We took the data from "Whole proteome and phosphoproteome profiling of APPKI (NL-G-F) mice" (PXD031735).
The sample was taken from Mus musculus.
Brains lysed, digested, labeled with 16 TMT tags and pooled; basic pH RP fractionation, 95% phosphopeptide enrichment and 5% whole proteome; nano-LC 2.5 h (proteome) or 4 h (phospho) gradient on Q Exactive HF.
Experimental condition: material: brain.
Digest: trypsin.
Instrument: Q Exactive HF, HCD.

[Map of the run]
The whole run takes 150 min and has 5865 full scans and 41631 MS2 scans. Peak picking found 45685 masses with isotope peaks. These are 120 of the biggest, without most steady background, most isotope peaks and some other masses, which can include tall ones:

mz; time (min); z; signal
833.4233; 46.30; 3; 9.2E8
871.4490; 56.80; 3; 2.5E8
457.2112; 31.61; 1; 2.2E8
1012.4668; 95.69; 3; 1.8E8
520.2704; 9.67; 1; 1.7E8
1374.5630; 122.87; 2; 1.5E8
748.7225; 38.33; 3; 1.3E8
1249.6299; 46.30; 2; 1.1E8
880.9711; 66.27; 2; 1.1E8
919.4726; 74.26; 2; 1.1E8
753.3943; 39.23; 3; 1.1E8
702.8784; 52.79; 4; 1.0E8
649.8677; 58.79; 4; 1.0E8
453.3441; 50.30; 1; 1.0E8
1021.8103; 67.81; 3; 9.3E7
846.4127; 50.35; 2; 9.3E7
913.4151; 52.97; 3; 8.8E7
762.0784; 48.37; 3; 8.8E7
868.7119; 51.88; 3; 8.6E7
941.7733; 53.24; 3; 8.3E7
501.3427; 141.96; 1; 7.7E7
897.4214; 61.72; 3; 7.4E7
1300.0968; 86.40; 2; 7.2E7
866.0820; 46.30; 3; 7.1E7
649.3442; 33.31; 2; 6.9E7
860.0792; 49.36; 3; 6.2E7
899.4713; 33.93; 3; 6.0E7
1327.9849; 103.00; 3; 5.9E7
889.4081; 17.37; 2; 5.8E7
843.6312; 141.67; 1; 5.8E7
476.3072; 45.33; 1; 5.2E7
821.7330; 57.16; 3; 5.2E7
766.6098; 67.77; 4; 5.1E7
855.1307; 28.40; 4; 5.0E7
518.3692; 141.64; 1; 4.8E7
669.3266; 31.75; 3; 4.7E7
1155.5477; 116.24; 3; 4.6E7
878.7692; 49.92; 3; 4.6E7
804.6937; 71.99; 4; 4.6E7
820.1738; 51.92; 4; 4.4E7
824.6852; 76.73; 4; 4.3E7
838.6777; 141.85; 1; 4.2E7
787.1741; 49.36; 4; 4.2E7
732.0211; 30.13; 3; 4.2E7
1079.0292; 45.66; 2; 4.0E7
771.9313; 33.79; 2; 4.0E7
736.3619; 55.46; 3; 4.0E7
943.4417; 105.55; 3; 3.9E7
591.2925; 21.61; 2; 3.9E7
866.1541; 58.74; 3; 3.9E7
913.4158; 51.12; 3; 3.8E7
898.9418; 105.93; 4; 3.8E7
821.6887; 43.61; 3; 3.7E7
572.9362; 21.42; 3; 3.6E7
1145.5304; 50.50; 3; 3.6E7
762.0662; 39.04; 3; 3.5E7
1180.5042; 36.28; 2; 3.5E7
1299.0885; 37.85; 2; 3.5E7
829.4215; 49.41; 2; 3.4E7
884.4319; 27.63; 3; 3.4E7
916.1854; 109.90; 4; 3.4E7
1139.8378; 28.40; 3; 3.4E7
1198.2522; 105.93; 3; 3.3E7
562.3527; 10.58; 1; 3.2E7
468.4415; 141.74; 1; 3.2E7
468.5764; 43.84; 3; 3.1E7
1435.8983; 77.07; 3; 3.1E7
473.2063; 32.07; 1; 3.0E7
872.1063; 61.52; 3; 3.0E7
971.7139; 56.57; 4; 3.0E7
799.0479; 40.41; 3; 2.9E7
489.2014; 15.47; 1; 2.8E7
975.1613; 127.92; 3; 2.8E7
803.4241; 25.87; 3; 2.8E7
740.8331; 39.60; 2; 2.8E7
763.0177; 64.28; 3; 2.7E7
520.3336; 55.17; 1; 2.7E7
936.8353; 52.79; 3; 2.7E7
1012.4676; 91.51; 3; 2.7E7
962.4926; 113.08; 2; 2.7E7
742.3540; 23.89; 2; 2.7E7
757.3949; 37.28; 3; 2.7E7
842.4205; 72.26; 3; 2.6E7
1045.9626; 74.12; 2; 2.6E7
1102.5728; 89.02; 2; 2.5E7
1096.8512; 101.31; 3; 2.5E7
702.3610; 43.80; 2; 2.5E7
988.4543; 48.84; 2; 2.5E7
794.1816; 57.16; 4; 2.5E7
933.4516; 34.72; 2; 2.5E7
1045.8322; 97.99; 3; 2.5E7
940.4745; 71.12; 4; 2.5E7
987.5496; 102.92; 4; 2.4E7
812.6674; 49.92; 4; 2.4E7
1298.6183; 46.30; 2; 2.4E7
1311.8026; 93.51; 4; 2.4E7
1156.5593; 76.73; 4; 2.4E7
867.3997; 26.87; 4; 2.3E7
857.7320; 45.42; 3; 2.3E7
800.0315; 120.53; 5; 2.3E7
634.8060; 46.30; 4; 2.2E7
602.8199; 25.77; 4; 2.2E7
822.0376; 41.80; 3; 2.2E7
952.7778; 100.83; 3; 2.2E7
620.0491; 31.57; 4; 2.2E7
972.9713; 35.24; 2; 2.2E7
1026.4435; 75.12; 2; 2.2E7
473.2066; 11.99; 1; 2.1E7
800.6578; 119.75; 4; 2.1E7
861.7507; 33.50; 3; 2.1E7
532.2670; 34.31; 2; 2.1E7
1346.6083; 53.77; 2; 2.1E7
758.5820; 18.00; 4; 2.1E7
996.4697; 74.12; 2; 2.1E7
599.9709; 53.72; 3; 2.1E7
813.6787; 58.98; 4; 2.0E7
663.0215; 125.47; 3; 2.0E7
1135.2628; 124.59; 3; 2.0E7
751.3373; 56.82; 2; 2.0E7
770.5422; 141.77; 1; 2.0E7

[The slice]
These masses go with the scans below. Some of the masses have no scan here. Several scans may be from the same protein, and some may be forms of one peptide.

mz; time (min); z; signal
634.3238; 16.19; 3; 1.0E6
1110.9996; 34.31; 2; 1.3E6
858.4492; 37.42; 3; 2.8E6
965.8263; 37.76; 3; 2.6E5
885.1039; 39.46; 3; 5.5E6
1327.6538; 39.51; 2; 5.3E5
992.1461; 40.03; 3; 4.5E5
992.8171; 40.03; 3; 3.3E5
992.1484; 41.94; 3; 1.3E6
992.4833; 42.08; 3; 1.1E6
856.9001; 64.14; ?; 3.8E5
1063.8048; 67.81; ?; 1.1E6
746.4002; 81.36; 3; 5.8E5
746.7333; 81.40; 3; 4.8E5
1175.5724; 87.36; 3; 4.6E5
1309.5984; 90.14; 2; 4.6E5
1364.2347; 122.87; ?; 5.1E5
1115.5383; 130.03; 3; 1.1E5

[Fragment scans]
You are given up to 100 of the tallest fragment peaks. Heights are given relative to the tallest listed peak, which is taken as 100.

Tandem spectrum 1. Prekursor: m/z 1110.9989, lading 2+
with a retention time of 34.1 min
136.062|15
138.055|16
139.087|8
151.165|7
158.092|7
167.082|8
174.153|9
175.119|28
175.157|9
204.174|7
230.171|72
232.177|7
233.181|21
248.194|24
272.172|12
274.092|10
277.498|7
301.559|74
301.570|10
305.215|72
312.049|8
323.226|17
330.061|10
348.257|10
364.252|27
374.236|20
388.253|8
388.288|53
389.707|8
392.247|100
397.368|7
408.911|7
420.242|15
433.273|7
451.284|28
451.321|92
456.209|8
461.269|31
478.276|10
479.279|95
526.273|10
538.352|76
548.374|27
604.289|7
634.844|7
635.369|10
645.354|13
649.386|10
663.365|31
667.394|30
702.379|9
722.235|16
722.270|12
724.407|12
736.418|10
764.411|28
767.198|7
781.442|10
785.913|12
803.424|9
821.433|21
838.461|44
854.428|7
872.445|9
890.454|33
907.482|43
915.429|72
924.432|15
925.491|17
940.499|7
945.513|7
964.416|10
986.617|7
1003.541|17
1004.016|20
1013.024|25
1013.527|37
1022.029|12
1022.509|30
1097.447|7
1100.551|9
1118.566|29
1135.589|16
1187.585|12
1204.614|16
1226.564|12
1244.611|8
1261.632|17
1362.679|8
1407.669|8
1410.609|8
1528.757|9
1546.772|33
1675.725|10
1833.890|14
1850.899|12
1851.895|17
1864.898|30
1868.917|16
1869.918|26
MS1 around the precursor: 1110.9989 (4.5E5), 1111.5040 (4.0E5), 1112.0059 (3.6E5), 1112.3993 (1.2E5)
Peptide call: (tmtpro)-SSPSTGS(ph)LDS(ph)GNESK(tmtpro)
Est. probability: 98%
Fragment assignments: 305.22 -> whole tag | 364.25 -> a1 | 392.25 -> b1 | 451.28 -> a2 | 451.32 -> y1 | 461.27 -> b2-H2O | 479.28 -> b2 | 538.35 -> y2 | 635.37 -> a4 | 645.35 -> b4-H2O | 649.39 -> y3-H2O | 663.37 -> b4 | 667.39 -> y3 | 736.42 -> a5 | 764.41 -> b5 | 781.44 -> y4 | 803.42 -> b6-H2O | 821.43 -> b6 | 838.46 -> y5 | 890.45 -> b7-H3PO4 | 907.48 -> y6-H3PO4 | 1003.54 -> b8-H3PO4 | 1022.51 -> y7-H3PO4 | 1118.57 -> b9-H3PO4 | 1135.59 -> y8-H3PO4

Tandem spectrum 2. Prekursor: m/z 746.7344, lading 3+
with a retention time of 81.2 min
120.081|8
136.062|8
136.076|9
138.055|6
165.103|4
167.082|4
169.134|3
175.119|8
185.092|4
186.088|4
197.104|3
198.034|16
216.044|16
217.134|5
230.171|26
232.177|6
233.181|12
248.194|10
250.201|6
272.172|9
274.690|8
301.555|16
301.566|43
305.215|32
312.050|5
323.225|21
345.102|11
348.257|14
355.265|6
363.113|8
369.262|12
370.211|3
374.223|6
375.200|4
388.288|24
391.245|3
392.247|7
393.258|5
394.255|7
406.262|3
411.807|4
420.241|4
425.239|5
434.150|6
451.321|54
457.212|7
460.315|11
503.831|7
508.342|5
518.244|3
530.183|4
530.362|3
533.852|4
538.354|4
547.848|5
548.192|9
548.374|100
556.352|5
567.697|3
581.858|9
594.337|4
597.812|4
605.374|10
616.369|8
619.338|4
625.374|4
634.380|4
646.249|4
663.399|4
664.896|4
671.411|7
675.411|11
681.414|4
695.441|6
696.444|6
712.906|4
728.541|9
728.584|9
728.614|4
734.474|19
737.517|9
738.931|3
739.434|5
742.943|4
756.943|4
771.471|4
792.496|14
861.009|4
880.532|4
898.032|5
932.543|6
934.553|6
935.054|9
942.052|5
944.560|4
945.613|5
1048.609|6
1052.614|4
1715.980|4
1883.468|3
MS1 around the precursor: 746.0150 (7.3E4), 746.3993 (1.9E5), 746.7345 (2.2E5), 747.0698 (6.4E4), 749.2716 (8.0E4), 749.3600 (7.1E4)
Peptide call: (tmtpro)-K(tmtpro)IS(ph)SSSS(ph)PFPK(tmtpro) isolated at M+1
Est. probability: 40%
Could also be: (tmtpro)-K(tmtpro)IS(ph)SSS(ph)SPFPK(tmtpro) isolated at M+1, probability 10%; (tmtpro)-K(tmtpro)IS(ph)SS(ph)SSPFPK(tmtpro) isolated at M+1, probability 5%
Fragment assignments for the leading candidate: 120.08 -> imm F | 274.69 -> y2++ | 305.22 -> whole tag | 369.26 -> b1++ | 451.32 -> y1 | 460.32 -> b3-H3PO4++ | 503.83 -> b4-H3PO4++ | 530.36 -> y2-H2O | 548.37 -> y2 | 695.44 -> y3 | 696.44 -> y3 iso1 | 737.52 -> b1 | 792.50 -> y4

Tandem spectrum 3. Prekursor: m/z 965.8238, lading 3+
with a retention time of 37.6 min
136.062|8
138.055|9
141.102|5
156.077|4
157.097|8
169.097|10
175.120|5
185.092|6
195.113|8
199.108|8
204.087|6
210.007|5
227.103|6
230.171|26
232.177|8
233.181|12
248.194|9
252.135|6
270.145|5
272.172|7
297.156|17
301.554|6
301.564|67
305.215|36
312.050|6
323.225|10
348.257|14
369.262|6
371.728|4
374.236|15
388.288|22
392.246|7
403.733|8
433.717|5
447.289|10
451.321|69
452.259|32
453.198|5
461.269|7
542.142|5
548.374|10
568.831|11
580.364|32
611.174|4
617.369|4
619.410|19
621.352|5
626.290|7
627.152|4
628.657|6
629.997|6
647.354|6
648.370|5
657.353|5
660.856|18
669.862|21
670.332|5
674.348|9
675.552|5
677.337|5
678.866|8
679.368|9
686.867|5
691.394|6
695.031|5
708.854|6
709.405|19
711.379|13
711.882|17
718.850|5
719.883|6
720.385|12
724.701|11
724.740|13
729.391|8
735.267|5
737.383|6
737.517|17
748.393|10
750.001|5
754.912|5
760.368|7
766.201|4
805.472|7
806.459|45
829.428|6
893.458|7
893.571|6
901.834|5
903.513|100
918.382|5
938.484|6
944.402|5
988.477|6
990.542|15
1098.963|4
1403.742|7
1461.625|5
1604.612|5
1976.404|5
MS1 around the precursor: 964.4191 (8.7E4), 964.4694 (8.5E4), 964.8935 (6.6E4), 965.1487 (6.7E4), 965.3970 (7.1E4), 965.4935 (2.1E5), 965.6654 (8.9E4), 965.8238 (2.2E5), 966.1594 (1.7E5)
Peptide call: (tmtpro)-K(tmtpro)SS(ph)QDSDTPAQASPPEEK(tmtpro) isolated at M+1
Est. probability: 80%
Could also be: (tmtpro)-K(tmtpro)S(ph)SQDSDTPAQASPPEEK(tmtpro) isolated at M+1, probability 15%
Fragment assignments for the leading candidate: 252.14 -> int. TPA-H2O | 270.15 -> int. TPA | 297.16 -> int. PAQ | 305.22 -> whole tag | 369.26 -> b1++ | 403.73 -> y4++ | 447.29 -> b3-H3PO4++ | 451.32 -> y1 | 452.26 -> y5++ | 453.20 -> int. PPEE | 568.83 -> b5-H3PO4++ | 580.36 -> y2 | 669.86 -> b7-H3PO4++ | 679.37 -> y10++ | 691.39 -> y3-H2O | 709.41 -> y3 | 718.85 -> b7++ | 720.39 -> b8-H3PO4++ | 737.52 -> b1 | 760.37 -> b8-H2O++ | 806.46 -> y4 | 893.57 -> b3-H3PO4 | 903.51 -> y5 | 990.54 -> y6

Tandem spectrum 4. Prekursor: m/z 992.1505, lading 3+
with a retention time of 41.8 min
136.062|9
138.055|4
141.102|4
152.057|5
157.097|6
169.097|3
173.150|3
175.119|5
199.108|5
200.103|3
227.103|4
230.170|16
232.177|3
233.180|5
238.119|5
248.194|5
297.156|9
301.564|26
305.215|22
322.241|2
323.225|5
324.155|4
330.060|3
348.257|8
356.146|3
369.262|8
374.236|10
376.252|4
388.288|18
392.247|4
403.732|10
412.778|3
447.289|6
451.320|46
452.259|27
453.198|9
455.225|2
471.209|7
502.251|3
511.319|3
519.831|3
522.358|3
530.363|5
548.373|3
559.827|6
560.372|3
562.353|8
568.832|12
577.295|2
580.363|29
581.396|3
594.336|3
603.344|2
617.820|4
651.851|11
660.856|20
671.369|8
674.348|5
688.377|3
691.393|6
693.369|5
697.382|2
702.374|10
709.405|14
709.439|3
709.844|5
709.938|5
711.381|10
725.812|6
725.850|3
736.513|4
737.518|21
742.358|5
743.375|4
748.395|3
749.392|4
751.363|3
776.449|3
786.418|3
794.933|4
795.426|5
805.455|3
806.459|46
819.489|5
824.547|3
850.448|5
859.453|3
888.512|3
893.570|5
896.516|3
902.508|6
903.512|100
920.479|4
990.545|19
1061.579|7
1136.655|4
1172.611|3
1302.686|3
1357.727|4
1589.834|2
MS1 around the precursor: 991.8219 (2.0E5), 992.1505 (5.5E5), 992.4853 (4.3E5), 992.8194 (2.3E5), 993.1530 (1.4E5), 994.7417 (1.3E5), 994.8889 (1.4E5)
Peptide call: (tmtpro)-K(tmtpro)SS(ph)QDS(ph)DTPAQASPPEEK(tmtpro)
Est. probability: 80%
Could also be: (tmtpro)-K(tmtpro)SS(ph)QDSDT(ph)PAQASPPEEK(tmtpro), probability 15%
Fragment assignments for the leading candidate: 141.10 -> int. PA-CO | 169.10 -> int. PA | 199.11 -> int. TP | 200.10 -> int. AQ | 227.10 -> int. PE | 297.16 -> int. PAQ | 305.22 -> whole tag | 324.16 -> int. PPE | 356.15 -> int. PEE | 369.26 -> b1++ | 403.73 -> y4++ | 412.78 -> b2++ | 447.29 -> b3-H3PO4++ | 451.32 -> y1 | 452.26 -> y5++ | 453.20 -> int. PPEE | 455.23 -> int. PAQAS | 511.32 -> b4-H3PO4++ | 562.35 -> y2-H2O | 568.83 -> b5-H3PO4++ | 580.36 -> y2 | 617.82 -> b5++ | 691.39 -> y3-H2O | 709.41 -> y3 | 709.84 -> b7-H3PO4++ | 737.52 -> b1 | 806.46 -> y4 | 824.55 -> b2 | 893.57 -> b3-H3PO4 | 903.51 -> y5 | 990.55 -> y6 | 1061.58 -> y7 | 1136.66 -> b5-H3PO4 | 1172.61 -> y8-NH3 | 1357.73 -> y10

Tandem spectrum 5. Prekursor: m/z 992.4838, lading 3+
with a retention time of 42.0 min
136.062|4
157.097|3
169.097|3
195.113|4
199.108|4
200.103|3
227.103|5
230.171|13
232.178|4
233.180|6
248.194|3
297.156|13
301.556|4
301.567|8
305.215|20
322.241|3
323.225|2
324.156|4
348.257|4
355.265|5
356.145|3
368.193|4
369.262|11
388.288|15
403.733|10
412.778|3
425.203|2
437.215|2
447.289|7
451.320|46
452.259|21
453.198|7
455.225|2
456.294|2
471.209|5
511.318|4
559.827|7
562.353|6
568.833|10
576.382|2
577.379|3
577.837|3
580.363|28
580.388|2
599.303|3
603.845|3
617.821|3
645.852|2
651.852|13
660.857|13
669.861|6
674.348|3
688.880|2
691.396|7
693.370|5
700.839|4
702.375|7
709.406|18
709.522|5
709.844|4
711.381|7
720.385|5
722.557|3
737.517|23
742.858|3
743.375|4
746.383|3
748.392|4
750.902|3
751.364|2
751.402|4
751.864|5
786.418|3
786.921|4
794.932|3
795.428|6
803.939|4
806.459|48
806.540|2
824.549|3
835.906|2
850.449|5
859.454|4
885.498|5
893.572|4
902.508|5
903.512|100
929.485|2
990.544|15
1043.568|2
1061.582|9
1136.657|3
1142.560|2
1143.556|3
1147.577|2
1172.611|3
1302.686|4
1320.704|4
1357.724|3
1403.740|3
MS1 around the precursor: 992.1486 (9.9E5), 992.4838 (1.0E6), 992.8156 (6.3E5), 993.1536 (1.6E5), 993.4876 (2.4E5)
Peptide call: (tmtpro)-K(tmtpro)SS(ph)QDSDT(ph)PAQASPPEEK(tmtpro) isolated at M+1
Est. probability: 75%
Could also be: (tmtpro)-K(tmtpro)SS(ph)QDS(ph)DTPAQASPPEEK(tmtpro) isolated at M+1, probability 20%
Fragment assignments for the leading candidate: 169.10 -> int. PA | 195.11 -> int. PP | 199.11 -> int. PE-CO | 200.10 -> int. AQ | 227.10 -> int. PE | 297.16 -> int. PAQ | 305.22 -> whole tag | 324.16 -> int. PPE | 356.15 -> int. PEE | 368.19 -> int. PAQA | 369.26 -> b1++ | 403.73 -> y4++ | 412.78 -> b2++ | 447.29 -> b3-H3PO4++ | 451.32 -> y1 | 452.26 -> y5++ | 453.20 -> int. PPEE | 455.23 -> int. PAQAS | 511.32 -> b4-H3PO4++ | 562.35 -> y2-H2O | 568.83 -> b5-H3PO4++ | 580.36 -> y2 | 617.82 -> b5++ | 669.86 -> b7-H3PO4++ | 691.40 -> y3-H2O | 709.41 -> y3 | 709.52 -> a1 | 709.84 -> b7-H2O++ | 737.52 -> b1 | 806.46 -> y4 | 806.54 -> b2-H2O | 824.55 -> b2 | 885.50 -> y5-H2O | 893.57 -> b3-H3PO4 | 903.51 -> y5 | 990.54 -> y6 | 1043.57 -> y7-H2O | 1061.58 -> y7 | 1136.66 -> b5-H3PO4 | 1172.61 -> y8-NH3 | 1357.72 -> y10

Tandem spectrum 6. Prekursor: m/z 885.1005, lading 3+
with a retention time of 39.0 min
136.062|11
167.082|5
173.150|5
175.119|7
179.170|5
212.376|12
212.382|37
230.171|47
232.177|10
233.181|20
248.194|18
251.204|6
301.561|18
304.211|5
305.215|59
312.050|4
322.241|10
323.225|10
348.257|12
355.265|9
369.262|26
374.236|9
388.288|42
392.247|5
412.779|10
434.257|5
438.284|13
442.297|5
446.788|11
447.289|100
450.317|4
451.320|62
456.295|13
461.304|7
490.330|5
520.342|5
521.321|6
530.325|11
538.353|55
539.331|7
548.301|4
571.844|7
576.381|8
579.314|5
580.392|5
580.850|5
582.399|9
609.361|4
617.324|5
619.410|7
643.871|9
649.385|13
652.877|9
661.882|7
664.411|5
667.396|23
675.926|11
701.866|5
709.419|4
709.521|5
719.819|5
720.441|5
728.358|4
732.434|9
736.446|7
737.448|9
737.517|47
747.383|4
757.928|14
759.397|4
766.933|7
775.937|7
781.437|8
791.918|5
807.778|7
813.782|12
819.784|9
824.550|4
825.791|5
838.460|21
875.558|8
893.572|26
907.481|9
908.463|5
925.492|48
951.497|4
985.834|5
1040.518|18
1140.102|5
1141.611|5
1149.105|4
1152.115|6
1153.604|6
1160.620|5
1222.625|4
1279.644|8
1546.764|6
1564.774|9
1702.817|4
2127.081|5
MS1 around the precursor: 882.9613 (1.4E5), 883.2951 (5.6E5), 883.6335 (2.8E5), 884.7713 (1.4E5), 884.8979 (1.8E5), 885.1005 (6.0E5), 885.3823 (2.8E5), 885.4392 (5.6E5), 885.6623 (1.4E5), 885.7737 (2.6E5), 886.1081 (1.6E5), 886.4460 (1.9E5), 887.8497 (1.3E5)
Against scan 1, this peptide measures about 432.30 Da heavier. The peaks in common include scan 1's y1, y2, y3, y4 and y5. Shifted by that mass: scan 1's b1 to 824.55 (b2 here).
Peptide call: (tmtpro)-K(tmtpro)SS(ph)PSTGS(ph)LDSGNESK(tmtpro)
Est. probability: 75%
Could also be: (tmtpro)-K(tmtpro)SS(ph)PS(ph)TGSLDSGNESK(tmtpro), probability 15%; (tmtpro)-K(tmtpro)SS(ph)PST(ph)GSLDSGNESK(tmtpro), probability 5%
Fragment assignments for the leading candidate: 305.22 -> whole tag | 369.26 -> b1++ | 412.78 -> b2++ | 447.29 -> b3-H3PO4++ | 451.32 -> y1 | 520.34 -> y2-H2O | 521.32 -> y2-NH3 | 538.35 -> y2 | 539.33 -> b5-H3PO4++ | 579.31 -> b5-H2O++ | 649.39 -> y3-H2O | 667.40 -> y3 | 701.87 -> b8-H3PO4++ | 709.52 -> a1 | 737.52 -> b1 | 781.44 -> y4 | 824.55 -> b2 | 838.46 -> y5 | 893.57 -> b3-H3PO4 | 907.48 -> y6-H2O | 908.46 -> y6-NH3 | 925.49 -> y6 | 1040.52 -> y7 | 1153.60 -> y8 | 1222.63 -> y9-H3PO4 | 1279.64 -> y10-H3PO4 | 1564.77 -> y13-H3PO4

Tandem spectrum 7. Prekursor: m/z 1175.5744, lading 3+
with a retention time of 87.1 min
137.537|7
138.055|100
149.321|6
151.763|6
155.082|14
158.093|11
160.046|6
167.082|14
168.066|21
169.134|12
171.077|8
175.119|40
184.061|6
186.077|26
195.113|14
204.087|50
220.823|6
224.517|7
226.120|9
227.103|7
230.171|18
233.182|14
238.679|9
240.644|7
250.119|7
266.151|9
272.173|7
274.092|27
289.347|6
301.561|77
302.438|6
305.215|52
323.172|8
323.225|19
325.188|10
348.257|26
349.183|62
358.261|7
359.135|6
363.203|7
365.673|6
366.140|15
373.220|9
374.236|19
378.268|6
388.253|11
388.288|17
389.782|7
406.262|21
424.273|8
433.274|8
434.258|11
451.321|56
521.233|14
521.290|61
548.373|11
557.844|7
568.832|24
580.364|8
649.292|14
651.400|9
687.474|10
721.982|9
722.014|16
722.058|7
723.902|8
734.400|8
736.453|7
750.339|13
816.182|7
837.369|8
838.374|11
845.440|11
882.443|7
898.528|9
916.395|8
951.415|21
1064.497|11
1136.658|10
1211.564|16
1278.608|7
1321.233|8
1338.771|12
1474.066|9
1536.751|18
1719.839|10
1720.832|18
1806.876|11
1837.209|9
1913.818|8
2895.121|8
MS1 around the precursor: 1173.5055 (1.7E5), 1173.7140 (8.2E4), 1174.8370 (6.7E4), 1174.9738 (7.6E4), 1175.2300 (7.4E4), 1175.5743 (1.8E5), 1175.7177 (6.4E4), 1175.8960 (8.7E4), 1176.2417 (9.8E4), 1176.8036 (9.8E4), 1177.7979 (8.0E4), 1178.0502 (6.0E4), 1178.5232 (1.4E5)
Peptide call: (tmtpro)-TN(deam)GK(tmtpro)GS(ph)PEEQSPSPVQFINSTGAGDSSR isolated at M+1
Est. probability: 90%
Fragment assignments: 158.09 -> y1-NH3 | 175.12 -> y1 | 305.22 -> whole tag | 325.19 -> int. PVQ | 349.18 -> y3 | 378.27 -> a1 | 406.26 -> b1 | 521.23 -> y5 | 521.29 -> b2 | 568.83 -> b6-H3PO4++ | 649.29 -> y7 | 750.34 -> y8 | 837.37 -> y9 | 838.37 -> y9 iso1 | 951.42 -> y10 | 1064.50 -> y11 | 1136.66 -> b6-H3PO4 | 1211.56 -> y12 | 1719.84 -> y17 | 1720.83 -> y17 iso1 | 1806.88 -> y18

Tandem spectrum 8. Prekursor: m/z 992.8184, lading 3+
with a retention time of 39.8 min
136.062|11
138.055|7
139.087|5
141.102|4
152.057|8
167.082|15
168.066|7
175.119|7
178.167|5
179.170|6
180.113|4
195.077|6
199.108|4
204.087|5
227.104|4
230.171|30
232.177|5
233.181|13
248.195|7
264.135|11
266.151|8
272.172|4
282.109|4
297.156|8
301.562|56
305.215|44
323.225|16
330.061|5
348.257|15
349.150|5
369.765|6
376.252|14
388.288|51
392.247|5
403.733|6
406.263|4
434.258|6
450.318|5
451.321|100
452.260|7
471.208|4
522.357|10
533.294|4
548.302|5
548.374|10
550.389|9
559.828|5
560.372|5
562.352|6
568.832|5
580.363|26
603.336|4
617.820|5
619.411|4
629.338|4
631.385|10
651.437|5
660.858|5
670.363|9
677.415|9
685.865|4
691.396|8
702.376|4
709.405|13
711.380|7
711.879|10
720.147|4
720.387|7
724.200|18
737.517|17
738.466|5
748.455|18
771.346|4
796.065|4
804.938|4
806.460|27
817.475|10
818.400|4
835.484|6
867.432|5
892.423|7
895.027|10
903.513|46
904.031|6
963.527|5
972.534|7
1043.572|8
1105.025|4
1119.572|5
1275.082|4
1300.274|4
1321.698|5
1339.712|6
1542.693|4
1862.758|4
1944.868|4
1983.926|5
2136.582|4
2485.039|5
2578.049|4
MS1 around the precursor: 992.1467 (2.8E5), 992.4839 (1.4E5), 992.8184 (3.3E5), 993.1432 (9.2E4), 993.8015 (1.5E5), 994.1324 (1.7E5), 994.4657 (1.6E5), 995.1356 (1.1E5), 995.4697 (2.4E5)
Peptide call: (tmtpro)-K(tmtpro)SS(ph)QDSDTPAQAS(ph)PPEEK(tmtpro) isolated at M+2
Est. probability: 60%
Could also be: (tmtpro)-K(tmtpro)S(ph)SQDSDTPAQAS(ph)PPEEK(tmtpro) isolated at M+2, probability 30%; (tmtpro)-K(tmtpro)SSQDSDT(ph)PAQAS(ph)PPEEK(tmtpro) isolated at M+2, probability 5%
Fragment assignments for the leading candidate: 297.16 -> int. PAQ | 305.22 -> whole tag | 403.73 -> y4++ | 451.32 -> y1 | 452.26 -> y5++ | 562.35 -> y2-H2O | 568.83 -> b5-H3PO4++ | 580.36 -> y2 | 617.82 -> b5++ | 670.36 -> y10-H3PO4++ | 691.40 -> y3-H2O | 709.41 -> y3 | 720.39 -> b8-H3PO4++ | 737.52 -> b1 | 806.46 -> y4 | 903.51 -> y5 | 972.53 -> y6-H3PO4 | 1043.57 -> y7-H3PO4 | 1339.71 -> y10-H3PO4

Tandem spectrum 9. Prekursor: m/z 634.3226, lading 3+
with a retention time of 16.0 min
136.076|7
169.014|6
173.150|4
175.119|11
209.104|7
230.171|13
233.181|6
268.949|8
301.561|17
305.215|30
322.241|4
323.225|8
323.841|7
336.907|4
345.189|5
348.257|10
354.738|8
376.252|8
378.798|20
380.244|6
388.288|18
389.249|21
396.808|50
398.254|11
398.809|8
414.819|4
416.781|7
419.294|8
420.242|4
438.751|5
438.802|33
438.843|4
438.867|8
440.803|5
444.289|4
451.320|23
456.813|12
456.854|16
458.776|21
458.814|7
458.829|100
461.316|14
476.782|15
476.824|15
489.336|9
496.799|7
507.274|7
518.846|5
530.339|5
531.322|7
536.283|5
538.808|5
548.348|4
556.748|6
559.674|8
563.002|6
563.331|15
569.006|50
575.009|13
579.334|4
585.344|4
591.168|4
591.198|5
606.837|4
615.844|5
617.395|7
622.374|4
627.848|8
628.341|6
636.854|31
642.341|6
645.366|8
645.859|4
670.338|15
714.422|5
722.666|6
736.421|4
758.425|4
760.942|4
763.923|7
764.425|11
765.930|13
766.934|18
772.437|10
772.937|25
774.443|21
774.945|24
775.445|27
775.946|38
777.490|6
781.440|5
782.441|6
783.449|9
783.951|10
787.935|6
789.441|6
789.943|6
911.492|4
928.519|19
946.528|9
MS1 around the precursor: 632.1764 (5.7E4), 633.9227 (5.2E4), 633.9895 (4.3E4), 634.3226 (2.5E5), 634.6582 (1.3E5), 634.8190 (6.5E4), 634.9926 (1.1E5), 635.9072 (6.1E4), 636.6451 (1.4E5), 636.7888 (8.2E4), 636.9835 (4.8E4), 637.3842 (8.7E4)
Peptide call: (tmtpro)-RSPS(ph)VDS(ph)TRK(tmtpro)
Est. probability: 55%
Could also be: (tmtpro)-RSPS(ph)VDST(ph)RK(tmtpro), probability 10%
Fragment assignments for the leading candidate: 305.22 -> whole tag | 354.74 -> y3++ | 389.25 -> y4-H3PO4++ | 451.32 -> y1 | 461.32 -> b1 | 530.34 -> b2-H2O | 531.32 -> b2-NH3 | 536.28 -> y6-H2O++ | 548.35 -> b2 | 617.40 -> a3 | 714.42 -> b4-H3PO4 | 777.49 -> y4-H3PO4 | 928.52 -> b6-H3PO4

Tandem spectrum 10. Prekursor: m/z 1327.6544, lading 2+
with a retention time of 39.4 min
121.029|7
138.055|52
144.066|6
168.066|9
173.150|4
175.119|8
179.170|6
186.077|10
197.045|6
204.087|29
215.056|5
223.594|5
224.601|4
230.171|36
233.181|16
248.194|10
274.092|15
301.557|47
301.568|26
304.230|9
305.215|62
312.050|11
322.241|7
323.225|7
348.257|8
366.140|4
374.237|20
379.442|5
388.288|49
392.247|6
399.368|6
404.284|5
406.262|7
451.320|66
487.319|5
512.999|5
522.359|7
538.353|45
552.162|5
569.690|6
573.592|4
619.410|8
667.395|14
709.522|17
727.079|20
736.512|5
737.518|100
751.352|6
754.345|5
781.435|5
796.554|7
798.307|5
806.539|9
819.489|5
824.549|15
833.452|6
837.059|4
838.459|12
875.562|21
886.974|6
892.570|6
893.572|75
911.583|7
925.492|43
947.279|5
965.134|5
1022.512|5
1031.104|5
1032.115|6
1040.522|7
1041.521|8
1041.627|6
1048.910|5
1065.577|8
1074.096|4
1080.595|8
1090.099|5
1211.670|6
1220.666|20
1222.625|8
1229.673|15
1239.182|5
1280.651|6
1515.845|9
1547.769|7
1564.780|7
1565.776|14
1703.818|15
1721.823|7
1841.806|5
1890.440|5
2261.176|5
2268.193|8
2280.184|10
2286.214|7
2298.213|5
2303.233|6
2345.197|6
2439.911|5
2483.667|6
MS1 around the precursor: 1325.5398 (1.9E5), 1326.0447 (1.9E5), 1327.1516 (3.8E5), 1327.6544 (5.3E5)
Peptide call: (tmtpro)-K(tmtpro)SS(ph)PSTGS(ph)LDSGNESK(tmtpro) isolated at M+1
Est. probability: 60%
Could also be: (tmtpro)-K(tmtpro)SS(ph)PS(ph)TGSLDSGNESK(tmtpro) isolated at M+1, probability 10%; (tmtpro)-K(tmtpro)SSPS(ph)TGS(ph)LDSGNESK(tmtpro) isolated at M+1, probability 10%; (tmtpro)-K(tmtpro)SS(ph)PST(ph)GSLDSGNESK(tmtpro) isolated at M+1, probability 10%
Fragment assignments for the leading candidate: 305.22 -> whole tag | 451.32 -> y1 | 538.35 -> y2 | 667.40 -> y3 | 709.52 -> a1 | 737.52 -> b1 | 781.44 -> y4 | 796.55 -> a2 | 806.54 -> b2-H2O | 824.55 -> b2 | 838.46 -> y5 | 893.57 -> b3-H3PO4 | 925.49 -> y6 | 1022.51 -> y7-H2O | 1040.52 -> y7 | 1041.52 -> y7 iso1 | 1222.63 -> y9-H3PO4 | 1564.78 -> y13-H3PO4 | 1565.78 -> y13-H3PO4 iso1

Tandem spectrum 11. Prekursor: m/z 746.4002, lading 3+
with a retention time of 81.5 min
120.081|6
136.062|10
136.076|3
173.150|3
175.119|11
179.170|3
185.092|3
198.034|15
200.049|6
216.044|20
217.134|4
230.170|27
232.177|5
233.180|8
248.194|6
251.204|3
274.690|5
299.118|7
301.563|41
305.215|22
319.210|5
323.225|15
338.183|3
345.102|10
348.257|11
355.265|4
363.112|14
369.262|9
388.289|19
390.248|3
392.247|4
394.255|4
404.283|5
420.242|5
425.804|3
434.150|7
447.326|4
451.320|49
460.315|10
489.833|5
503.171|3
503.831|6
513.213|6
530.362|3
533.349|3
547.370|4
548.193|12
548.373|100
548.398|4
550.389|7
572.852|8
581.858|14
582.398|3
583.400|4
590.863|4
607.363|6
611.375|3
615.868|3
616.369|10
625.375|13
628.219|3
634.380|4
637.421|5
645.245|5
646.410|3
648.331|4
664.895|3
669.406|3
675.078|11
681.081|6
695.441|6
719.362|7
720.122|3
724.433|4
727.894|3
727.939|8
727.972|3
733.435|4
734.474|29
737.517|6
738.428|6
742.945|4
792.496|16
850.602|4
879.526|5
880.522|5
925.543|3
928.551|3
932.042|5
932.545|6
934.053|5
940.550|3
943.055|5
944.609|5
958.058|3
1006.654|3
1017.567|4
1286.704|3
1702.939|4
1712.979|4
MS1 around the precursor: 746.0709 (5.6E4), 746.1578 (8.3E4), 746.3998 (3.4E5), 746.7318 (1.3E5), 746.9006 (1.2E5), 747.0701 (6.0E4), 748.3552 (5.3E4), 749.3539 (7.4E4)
Peptide call: (tmtpro)-K(tmtpro)IS(ph)SSSS(ph)PFPK(tmtpro)
Est. probability: 35%
Could also be: (tmtpro)-K(tmtpro)IS(ph)SSS(ph)SPFPK(tmtpro), probability 30%; (tmtpro)-K(tmtpro)IS(ph)SS(ph)SSPFPK(tmtpro), probability 25%
Fragment assignments for the leading candidate: 120.08 -> imm F | 274.69 -> y2++ | 305.22 -> whole tag | 369.26 -> b1++ | 425.80 -> b2++ | 451.32 -> y1 | 460.32 -> b3-H3PO4++ | 503.83 -> b4-H3PO4++ | 530.36 -> y2-H2O | 548.37 -> y2 | 590.86 -> b6-H3PO4++ | 695.44 -> y3 | 737.52 -> b1 | 792.50 -> y4 | 850.60 -> b2 | 1006.65 -> b4-H3PO4

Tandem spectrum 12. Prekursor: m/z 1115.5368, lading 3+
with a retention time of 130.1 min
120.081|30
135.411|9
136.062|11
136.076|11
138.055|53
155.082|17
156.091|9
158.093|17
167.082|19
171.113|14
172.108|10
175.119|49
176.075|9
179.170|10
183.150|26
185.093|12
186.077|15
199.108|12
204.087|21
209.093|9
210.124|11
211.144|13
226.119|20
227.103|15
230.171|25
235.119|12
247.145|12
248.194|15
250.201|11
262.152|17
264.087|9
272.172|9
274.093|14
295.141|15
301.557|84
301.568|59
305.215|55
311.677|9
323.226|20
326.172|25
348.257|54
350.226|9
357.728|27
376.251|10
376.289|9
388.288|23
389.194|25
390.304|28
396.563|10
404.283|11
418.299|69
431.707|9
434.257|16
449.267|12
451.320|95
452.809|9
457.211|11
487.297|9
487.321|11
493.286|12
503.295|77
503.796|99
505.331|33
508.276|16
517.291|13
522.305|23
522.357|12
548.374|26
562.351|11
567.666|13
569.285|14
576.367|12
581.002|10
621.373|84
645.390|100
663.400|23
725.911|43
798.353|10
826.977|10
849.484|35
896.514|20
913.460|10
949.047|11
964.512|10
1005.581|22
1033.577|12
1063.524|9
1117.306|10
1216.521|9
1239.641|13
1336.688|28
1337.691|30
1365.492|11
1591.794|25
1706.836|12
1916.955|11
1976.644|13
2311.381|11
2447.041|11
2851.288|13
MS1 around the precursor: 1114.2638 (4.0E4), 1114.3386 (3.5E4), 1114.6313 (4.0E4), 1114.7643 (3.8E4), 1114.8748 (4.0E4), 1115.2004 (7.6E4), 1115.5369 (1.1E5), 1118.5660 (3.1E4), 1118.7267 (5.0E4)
Peptide call: (tmtpro)-LSAS(ph)PPGHPT(ph)PIDGGASPQFDLDVFISR isolated at M+2
Est. probability: 60%
Could also be: (tmtpro)-LSAS(ph)PPGHPTPIDGGAS(ph)PQFDLDVFISR isolated at M+2, probability 35%
Fragment assignments for the leading candidate: 120.08 -> imm F | 158.09 -> y1-NH3 | 175.12 -> y1 | 262.15 -> y2 | 305.22 -> whole tag | 326.17 -> int. PID | 389.19 -> int. PPGH | 390.30 -> a1 | 418.30 -> b1 | 487.32 -> b2-H2O | 505.33 -> b2 | 517.29 -> b8-H3PO4++ | 522.31 -> y4 | 548.37 -> a3 | 576.37 -> b3 | 621.37 -> y5 | 645.39 -> b4-H3PO4 | 849.48 -> y7 | 896.51 -> b7-H3PO4 | 964.51 -> y8 | 1033.58 -> b8-H3PO4 | 1239.64 -> y10 | 1336.69 -> y11 | 1337.69 -> y11 iso1 | 1916.96 -> y18-NH3

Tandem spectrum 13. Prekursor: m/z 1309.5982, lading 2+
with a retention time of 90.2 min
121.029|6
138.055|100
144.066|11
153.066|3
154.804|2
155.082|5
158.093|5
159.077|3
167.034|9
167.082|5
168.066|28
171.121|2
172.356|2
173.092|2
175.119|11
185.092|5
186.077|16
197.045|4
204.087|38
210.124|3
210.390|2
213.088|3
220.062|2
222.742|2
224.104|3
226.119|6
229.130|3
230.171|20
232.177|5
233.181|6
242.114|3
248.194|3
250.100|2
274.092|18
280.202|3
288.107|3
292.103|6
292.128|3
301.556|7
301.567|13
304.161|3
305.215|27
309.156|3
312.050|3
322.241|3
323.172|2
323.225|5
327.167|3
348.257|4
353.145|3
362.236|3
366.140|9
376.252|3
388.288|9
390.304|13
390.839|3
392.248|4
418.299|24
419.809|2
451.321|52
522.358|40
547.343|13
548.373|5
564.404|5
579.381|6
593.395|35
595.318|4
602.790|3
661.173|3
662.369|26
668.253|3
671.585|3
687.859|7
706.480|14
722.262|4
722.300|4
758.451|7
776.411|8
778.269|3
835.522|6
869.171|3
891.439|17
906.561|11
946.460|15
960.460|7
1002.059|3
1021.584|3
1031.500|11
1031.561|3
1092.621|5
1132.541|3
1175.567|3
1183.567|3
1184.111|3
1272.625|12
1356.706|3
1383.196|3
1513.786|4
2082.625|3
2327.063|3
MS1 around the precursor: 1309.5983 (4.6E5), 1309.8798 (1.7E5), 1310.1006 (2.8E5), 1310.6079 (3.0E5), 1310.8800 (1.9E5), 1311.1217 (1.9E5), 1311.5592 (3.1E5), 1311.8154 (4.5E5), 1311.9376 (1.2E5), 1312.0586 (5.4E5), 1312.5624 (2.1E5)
Peptide call: (tmtpro)-LEDNDS(ph)ATS(ph)EADAEIAAK(tmtpro)
Est. probability: 80%
Could also be: (tmtpro)-LEDNDSAT(ph)S(ph)EADAEIAAK(tmtpro), probability 10%; (tmtpro)-LEDNDS(ph)AT(ph)SEADAEIAAK(tmtpro), probability 5%
Fragment assignments for the leading candidate: 305.22 -> whole tag | 390.30 -> a1 | 418.30 -> b1 | 451.32 -> y1 | 522.36 -> y2 | 547.34 -> b2 | 593.40 -> y3 | 662.37 -> b3 | 706.48 -> y4 | 776.41 -> b4 | 835.52 -> y5 | 891.44 -> b5 | 906.56 -> y6 | 960.46 -> b6-H3PO4 | 1021.58 -> y7 | 1031.50 -> b7-H3PO4 | 1092.62 -> y8 | 1132.54 -> b8-H3PO4

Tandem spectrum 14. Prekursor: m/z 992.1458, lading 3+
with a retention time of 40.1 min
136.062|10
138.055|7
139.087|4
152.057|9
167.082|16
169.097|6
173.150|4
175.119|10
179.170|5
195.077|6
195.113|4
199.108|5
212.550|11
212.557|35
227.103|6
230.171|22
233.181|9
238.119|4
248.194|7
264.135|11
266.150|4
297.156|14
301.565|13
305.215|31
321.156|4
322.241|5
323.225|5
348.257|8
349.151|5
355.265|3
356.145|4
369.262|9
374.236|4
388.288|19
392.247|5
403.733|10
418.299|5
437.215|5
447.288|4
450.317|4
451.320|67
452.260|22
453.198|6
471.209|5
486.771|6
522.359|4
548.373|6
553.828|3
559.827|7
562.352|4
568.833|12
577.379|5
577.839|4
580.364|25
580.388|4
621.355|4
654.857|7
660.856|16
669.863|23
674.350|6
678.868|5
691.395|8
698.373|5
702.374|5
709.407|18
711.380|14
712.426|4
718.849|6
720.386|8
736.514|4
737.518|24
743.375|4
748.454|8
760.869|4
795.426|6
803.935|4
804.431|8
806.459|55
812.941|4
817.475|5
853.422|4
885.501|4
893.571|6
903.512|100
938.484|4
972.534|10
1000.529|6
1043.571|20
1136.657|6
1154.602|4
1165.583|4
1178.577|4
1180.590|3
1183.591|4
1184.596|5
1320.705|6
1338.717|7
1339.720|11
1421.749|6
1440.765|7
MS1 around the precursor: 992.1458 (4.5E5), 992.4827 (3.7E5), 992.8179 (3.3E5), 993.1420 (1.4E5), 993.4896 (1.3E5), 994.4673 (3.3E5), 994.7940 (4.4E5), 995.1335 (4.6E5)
Peptide call: (tmtpro)-K(tmtpro)SS(ph)QDSDTPAQAS(ph)PPEEK(tmtpro)
Est. probability: 80%
Could also be: (tmtpro)-K(tmtpro)S(ph)SQDSDTPAQAS(ph)PPEEK(tmtpro), probability 20%
Fragment assignments for the leading candidate: 169.10 -> int. PA | 195.11 -> int. PP | 199.11 -> int. TP | 227.10 -> int. PE | 297.16 -> int. PAQ | 305.22 -> whole tag | 356.15 -> int. PEE | 369.26 -> b1++ | 403.73 -> y4++ | 447.29 -> b3-H3PO4++ | 451.32 -> y1 | 452.26 -> y5++ | 453.20 -> int. PPEE | 486.77 -> y6-H3PO4++ | 562.35 -> y2-H2O | 568.83 -> b5-H3PO4++ | 580.36 -> y2 | 669.86 -> b7-H3PO4++ | 691.40 -> y3-H2O | 709.41 -> y3 | 718.85 -> b7++ | 720.39 -> b8-H3PO4++ | 737.52 -> b1 | 804.43 -> b10-H3PO4++ | 806.46 -> y4 | 853.42 -> b10++ | 885.50 -> y5-H2O | 893.57 -> b3-H3PO4 | 903.51 -> y5 | 972.53 -> y6-H3PO4 | 1043.57 -> y7-H3PO4 | 1136.66 -> b5-H3PO4 | 1338.72 -> b7-H3PO4 | 1339.72 -> y10-H3PO4 | 1440.77 -> y11-H3PO4

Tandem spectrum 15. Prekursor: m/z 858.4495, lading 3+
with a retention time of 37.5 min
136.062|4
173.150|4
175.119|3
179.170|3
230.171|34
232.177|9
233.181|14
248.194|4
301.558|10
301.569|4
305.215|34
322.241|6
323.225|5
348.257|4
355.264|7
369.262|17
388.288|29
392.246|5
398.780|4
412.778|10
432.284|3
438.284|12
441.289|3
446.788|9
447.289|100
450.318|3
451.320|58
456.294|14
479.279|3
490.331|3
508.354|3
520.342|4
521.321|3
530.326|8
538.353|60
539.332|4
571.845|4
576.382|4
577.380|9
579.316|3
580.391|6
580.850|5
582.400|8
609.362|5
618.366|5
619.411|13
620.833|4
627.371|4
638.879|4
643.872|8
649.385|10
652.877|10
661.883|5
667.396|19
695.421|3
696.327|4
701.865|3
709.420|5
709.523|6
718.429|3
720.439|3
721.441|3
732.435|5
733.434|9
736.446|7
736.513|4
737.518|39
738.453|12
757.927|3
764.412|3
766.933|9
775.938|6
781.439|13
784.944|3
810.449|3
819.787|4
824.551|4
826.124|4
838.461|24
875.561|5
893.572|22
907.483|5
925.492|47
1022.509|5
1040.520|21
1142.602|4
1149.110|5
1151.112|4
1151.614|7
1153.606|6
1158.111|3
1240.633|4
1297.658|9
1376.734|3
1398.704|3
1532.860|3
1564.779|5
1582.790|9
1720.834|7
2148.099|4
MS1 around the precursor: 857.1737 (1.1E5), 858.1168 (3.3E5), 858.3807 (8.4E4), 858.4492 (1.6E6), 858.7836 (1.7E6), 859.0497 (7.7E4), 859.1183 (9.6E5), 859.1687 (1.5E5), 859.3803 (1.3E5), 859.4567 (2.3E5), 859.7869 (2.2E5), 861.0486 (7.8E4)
Compared with scan 1, this peptide measures about 352.34 Da heavier. Recurring here: that scan's y1, y2, y3, y4 and y5.
Peptide call: (tmtpro)-K(tmtpro)SS(ph)PSTGSLDSGNESK(tmtpro)
Est. probability: 95%
Fragment assignments: 305.22 -> whole tag | 369.26 -> b1++ | 412.78 -> b2++ | 447.29 -> b3-H3PO4++ | 451.32 -> y1 | 520.34 -> y2-H2O | 521.32 -> y2-NH3 | 538.35 -> y2 | 539.33 -> b5-H3PO4++ | 579.32 -> b5-H2O++ | 618.37 -> b7-H3PO4++ | 649.39 -> y3-H2O | 661.88 -> b8-H3PO4++ | 667.40 -> y3 | 701.87 -> b8-H2O++ | 709.52 -> a1 | 718.43 -> b9-H3PO4++ | 737.52 -> b1 | 764.41 -> y4-NH3 | 775.94 -> b10-H3PO4++ | 781.44 -> y4 | 824.55 -> b2 | 838.46 -> y5 | 893.57 -> b3-H3PO4 | 907.48 -> y6-H2O | 925.49 -> y6 | 1022.51 -> y7-H2O | 1040.52 -> y7 | 1153.61 -> y8 | 1240.63 -> y9 | 1297.66 -> y10 | 1398.70 -> y11 | 1564.78 -> y13-H2O | 1582.79 -> y13

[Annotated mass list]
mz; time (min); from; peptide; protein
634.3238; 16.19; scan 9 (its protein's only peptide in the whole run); (tmtpro)-RSPS(ph)VDS(ph)TRK(tmtpro) (uncertain); Arvcf, if the peptide is right (rests on one peptide)
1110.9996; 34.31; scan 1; (tmtpro)-SSPSTGS(ph)LDS(ph)GNESK(tmtpro); Acap2
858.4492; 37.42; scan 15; (tmtpro)-K(tmtpro)SS(ph)PSTGSLDSGNESK(tmtpro); Acap2
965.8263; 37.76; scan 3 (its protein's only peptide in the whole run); (tmtpro)-K(tmtpro)SS(ph)QDSDTPAQASPPEEK(tmtpro) isolated at M+1 (site uncertain); Arhgap27 (rests on one peptide)
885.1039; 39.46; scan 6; (tmtpro)-K(tmtpro)SS(ph)PSTGS(ph)LDSGNESK(tmtpro) (site uncertain); Acap2
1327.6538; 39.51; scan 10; (tmtpro)-K(tmtpro)SS(ph)PSTGS(ph)LDSGNESK(tmtpro) isolated at M+1 (site uncertain); Acap2
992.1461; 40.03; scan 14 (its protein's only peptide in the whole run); (tmtpro)-K(tmtpro)SS(ph)QDSDTPAQAS(ph)PPEEK(tmtpro) (site uncertain); Arhgap27 (rests on one peptide)
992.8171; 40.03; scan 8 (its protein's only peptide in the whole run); (tmtpro)-K(tmtpro)SS(ph)QDSDTPAQAS(ph)PPEEK(tmtpro) isolated at M+2 (site uncertain); Arhgap27 (rests on one peptide)
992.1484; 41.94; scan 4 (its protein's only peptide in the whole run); (tmtpro)-K(tmtpro)SS(ph)QDS(ph)DTPAQASPPEEK(tmtpro) (site uncertain); Arhgap27 (rests on one peptide)
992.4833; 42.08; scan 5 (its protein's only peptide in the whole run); (tmtpro)-K(tmtpro)SS(ph)QDSDT(ph)PAQASPPEEK(tmtpro) isolated at M+1 (site uncertain); Arhgap27 (rests on one peptide)
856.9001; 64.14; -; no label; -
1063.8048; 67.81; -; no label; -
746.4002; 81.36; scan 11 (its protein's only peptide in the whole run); (tmtpro)-K(tmtpro)IS(ph)SSSS(ph)PFPK(tmtpro) (site uncertain); Spry3 (rests on one peptide)
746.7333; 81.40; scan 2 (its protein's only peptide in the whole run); (tmtpro)-K(tmtpro)IS(ph)SSSS(ph)PFPK(tmtpro) isolated at M+1 (only a guess); Spry3, if the peptide is right (rests on one peptide)
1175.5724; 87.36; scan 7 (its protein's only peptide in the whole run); (tmtpro)-TN(deam)GK(tmtpro)GS(ph)PEEQSPSPVQFINSTGAGDSSR isolated at M+1; Cep41 (rests on one peptide)
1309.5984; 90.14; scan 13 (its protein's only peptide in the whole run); (tmtpro)-LEDNDS(ph)ATS(ph)EADAEIAAK(tmtpro) (site uncertain); Cep41 (rests on one peptide)
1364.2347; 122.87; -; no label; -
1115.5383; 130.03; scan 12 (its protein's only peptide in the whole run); (tmtpro)-LSAS(ph)PPGHPT(ph)PIDGGASPQFDLDVFISR isolated at M+2 (site uncertain); Mapk4 (rests on one peptide)

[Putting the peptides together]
- Scans 1, 6, 10 and 15: 2 peptides of Arf-GAP with coiled-coil, ANK repeat and PH domain-containing protein 2 (Acap2, Q6ZQK5). These scans cover residues 377-392 of its 770 residues.
- Scans 7 and 13: 2 peptides of Centrosomal protein of 41 kDa (Cep41, Q99NF3). These scans cover residues 91-136 of its 373 residues.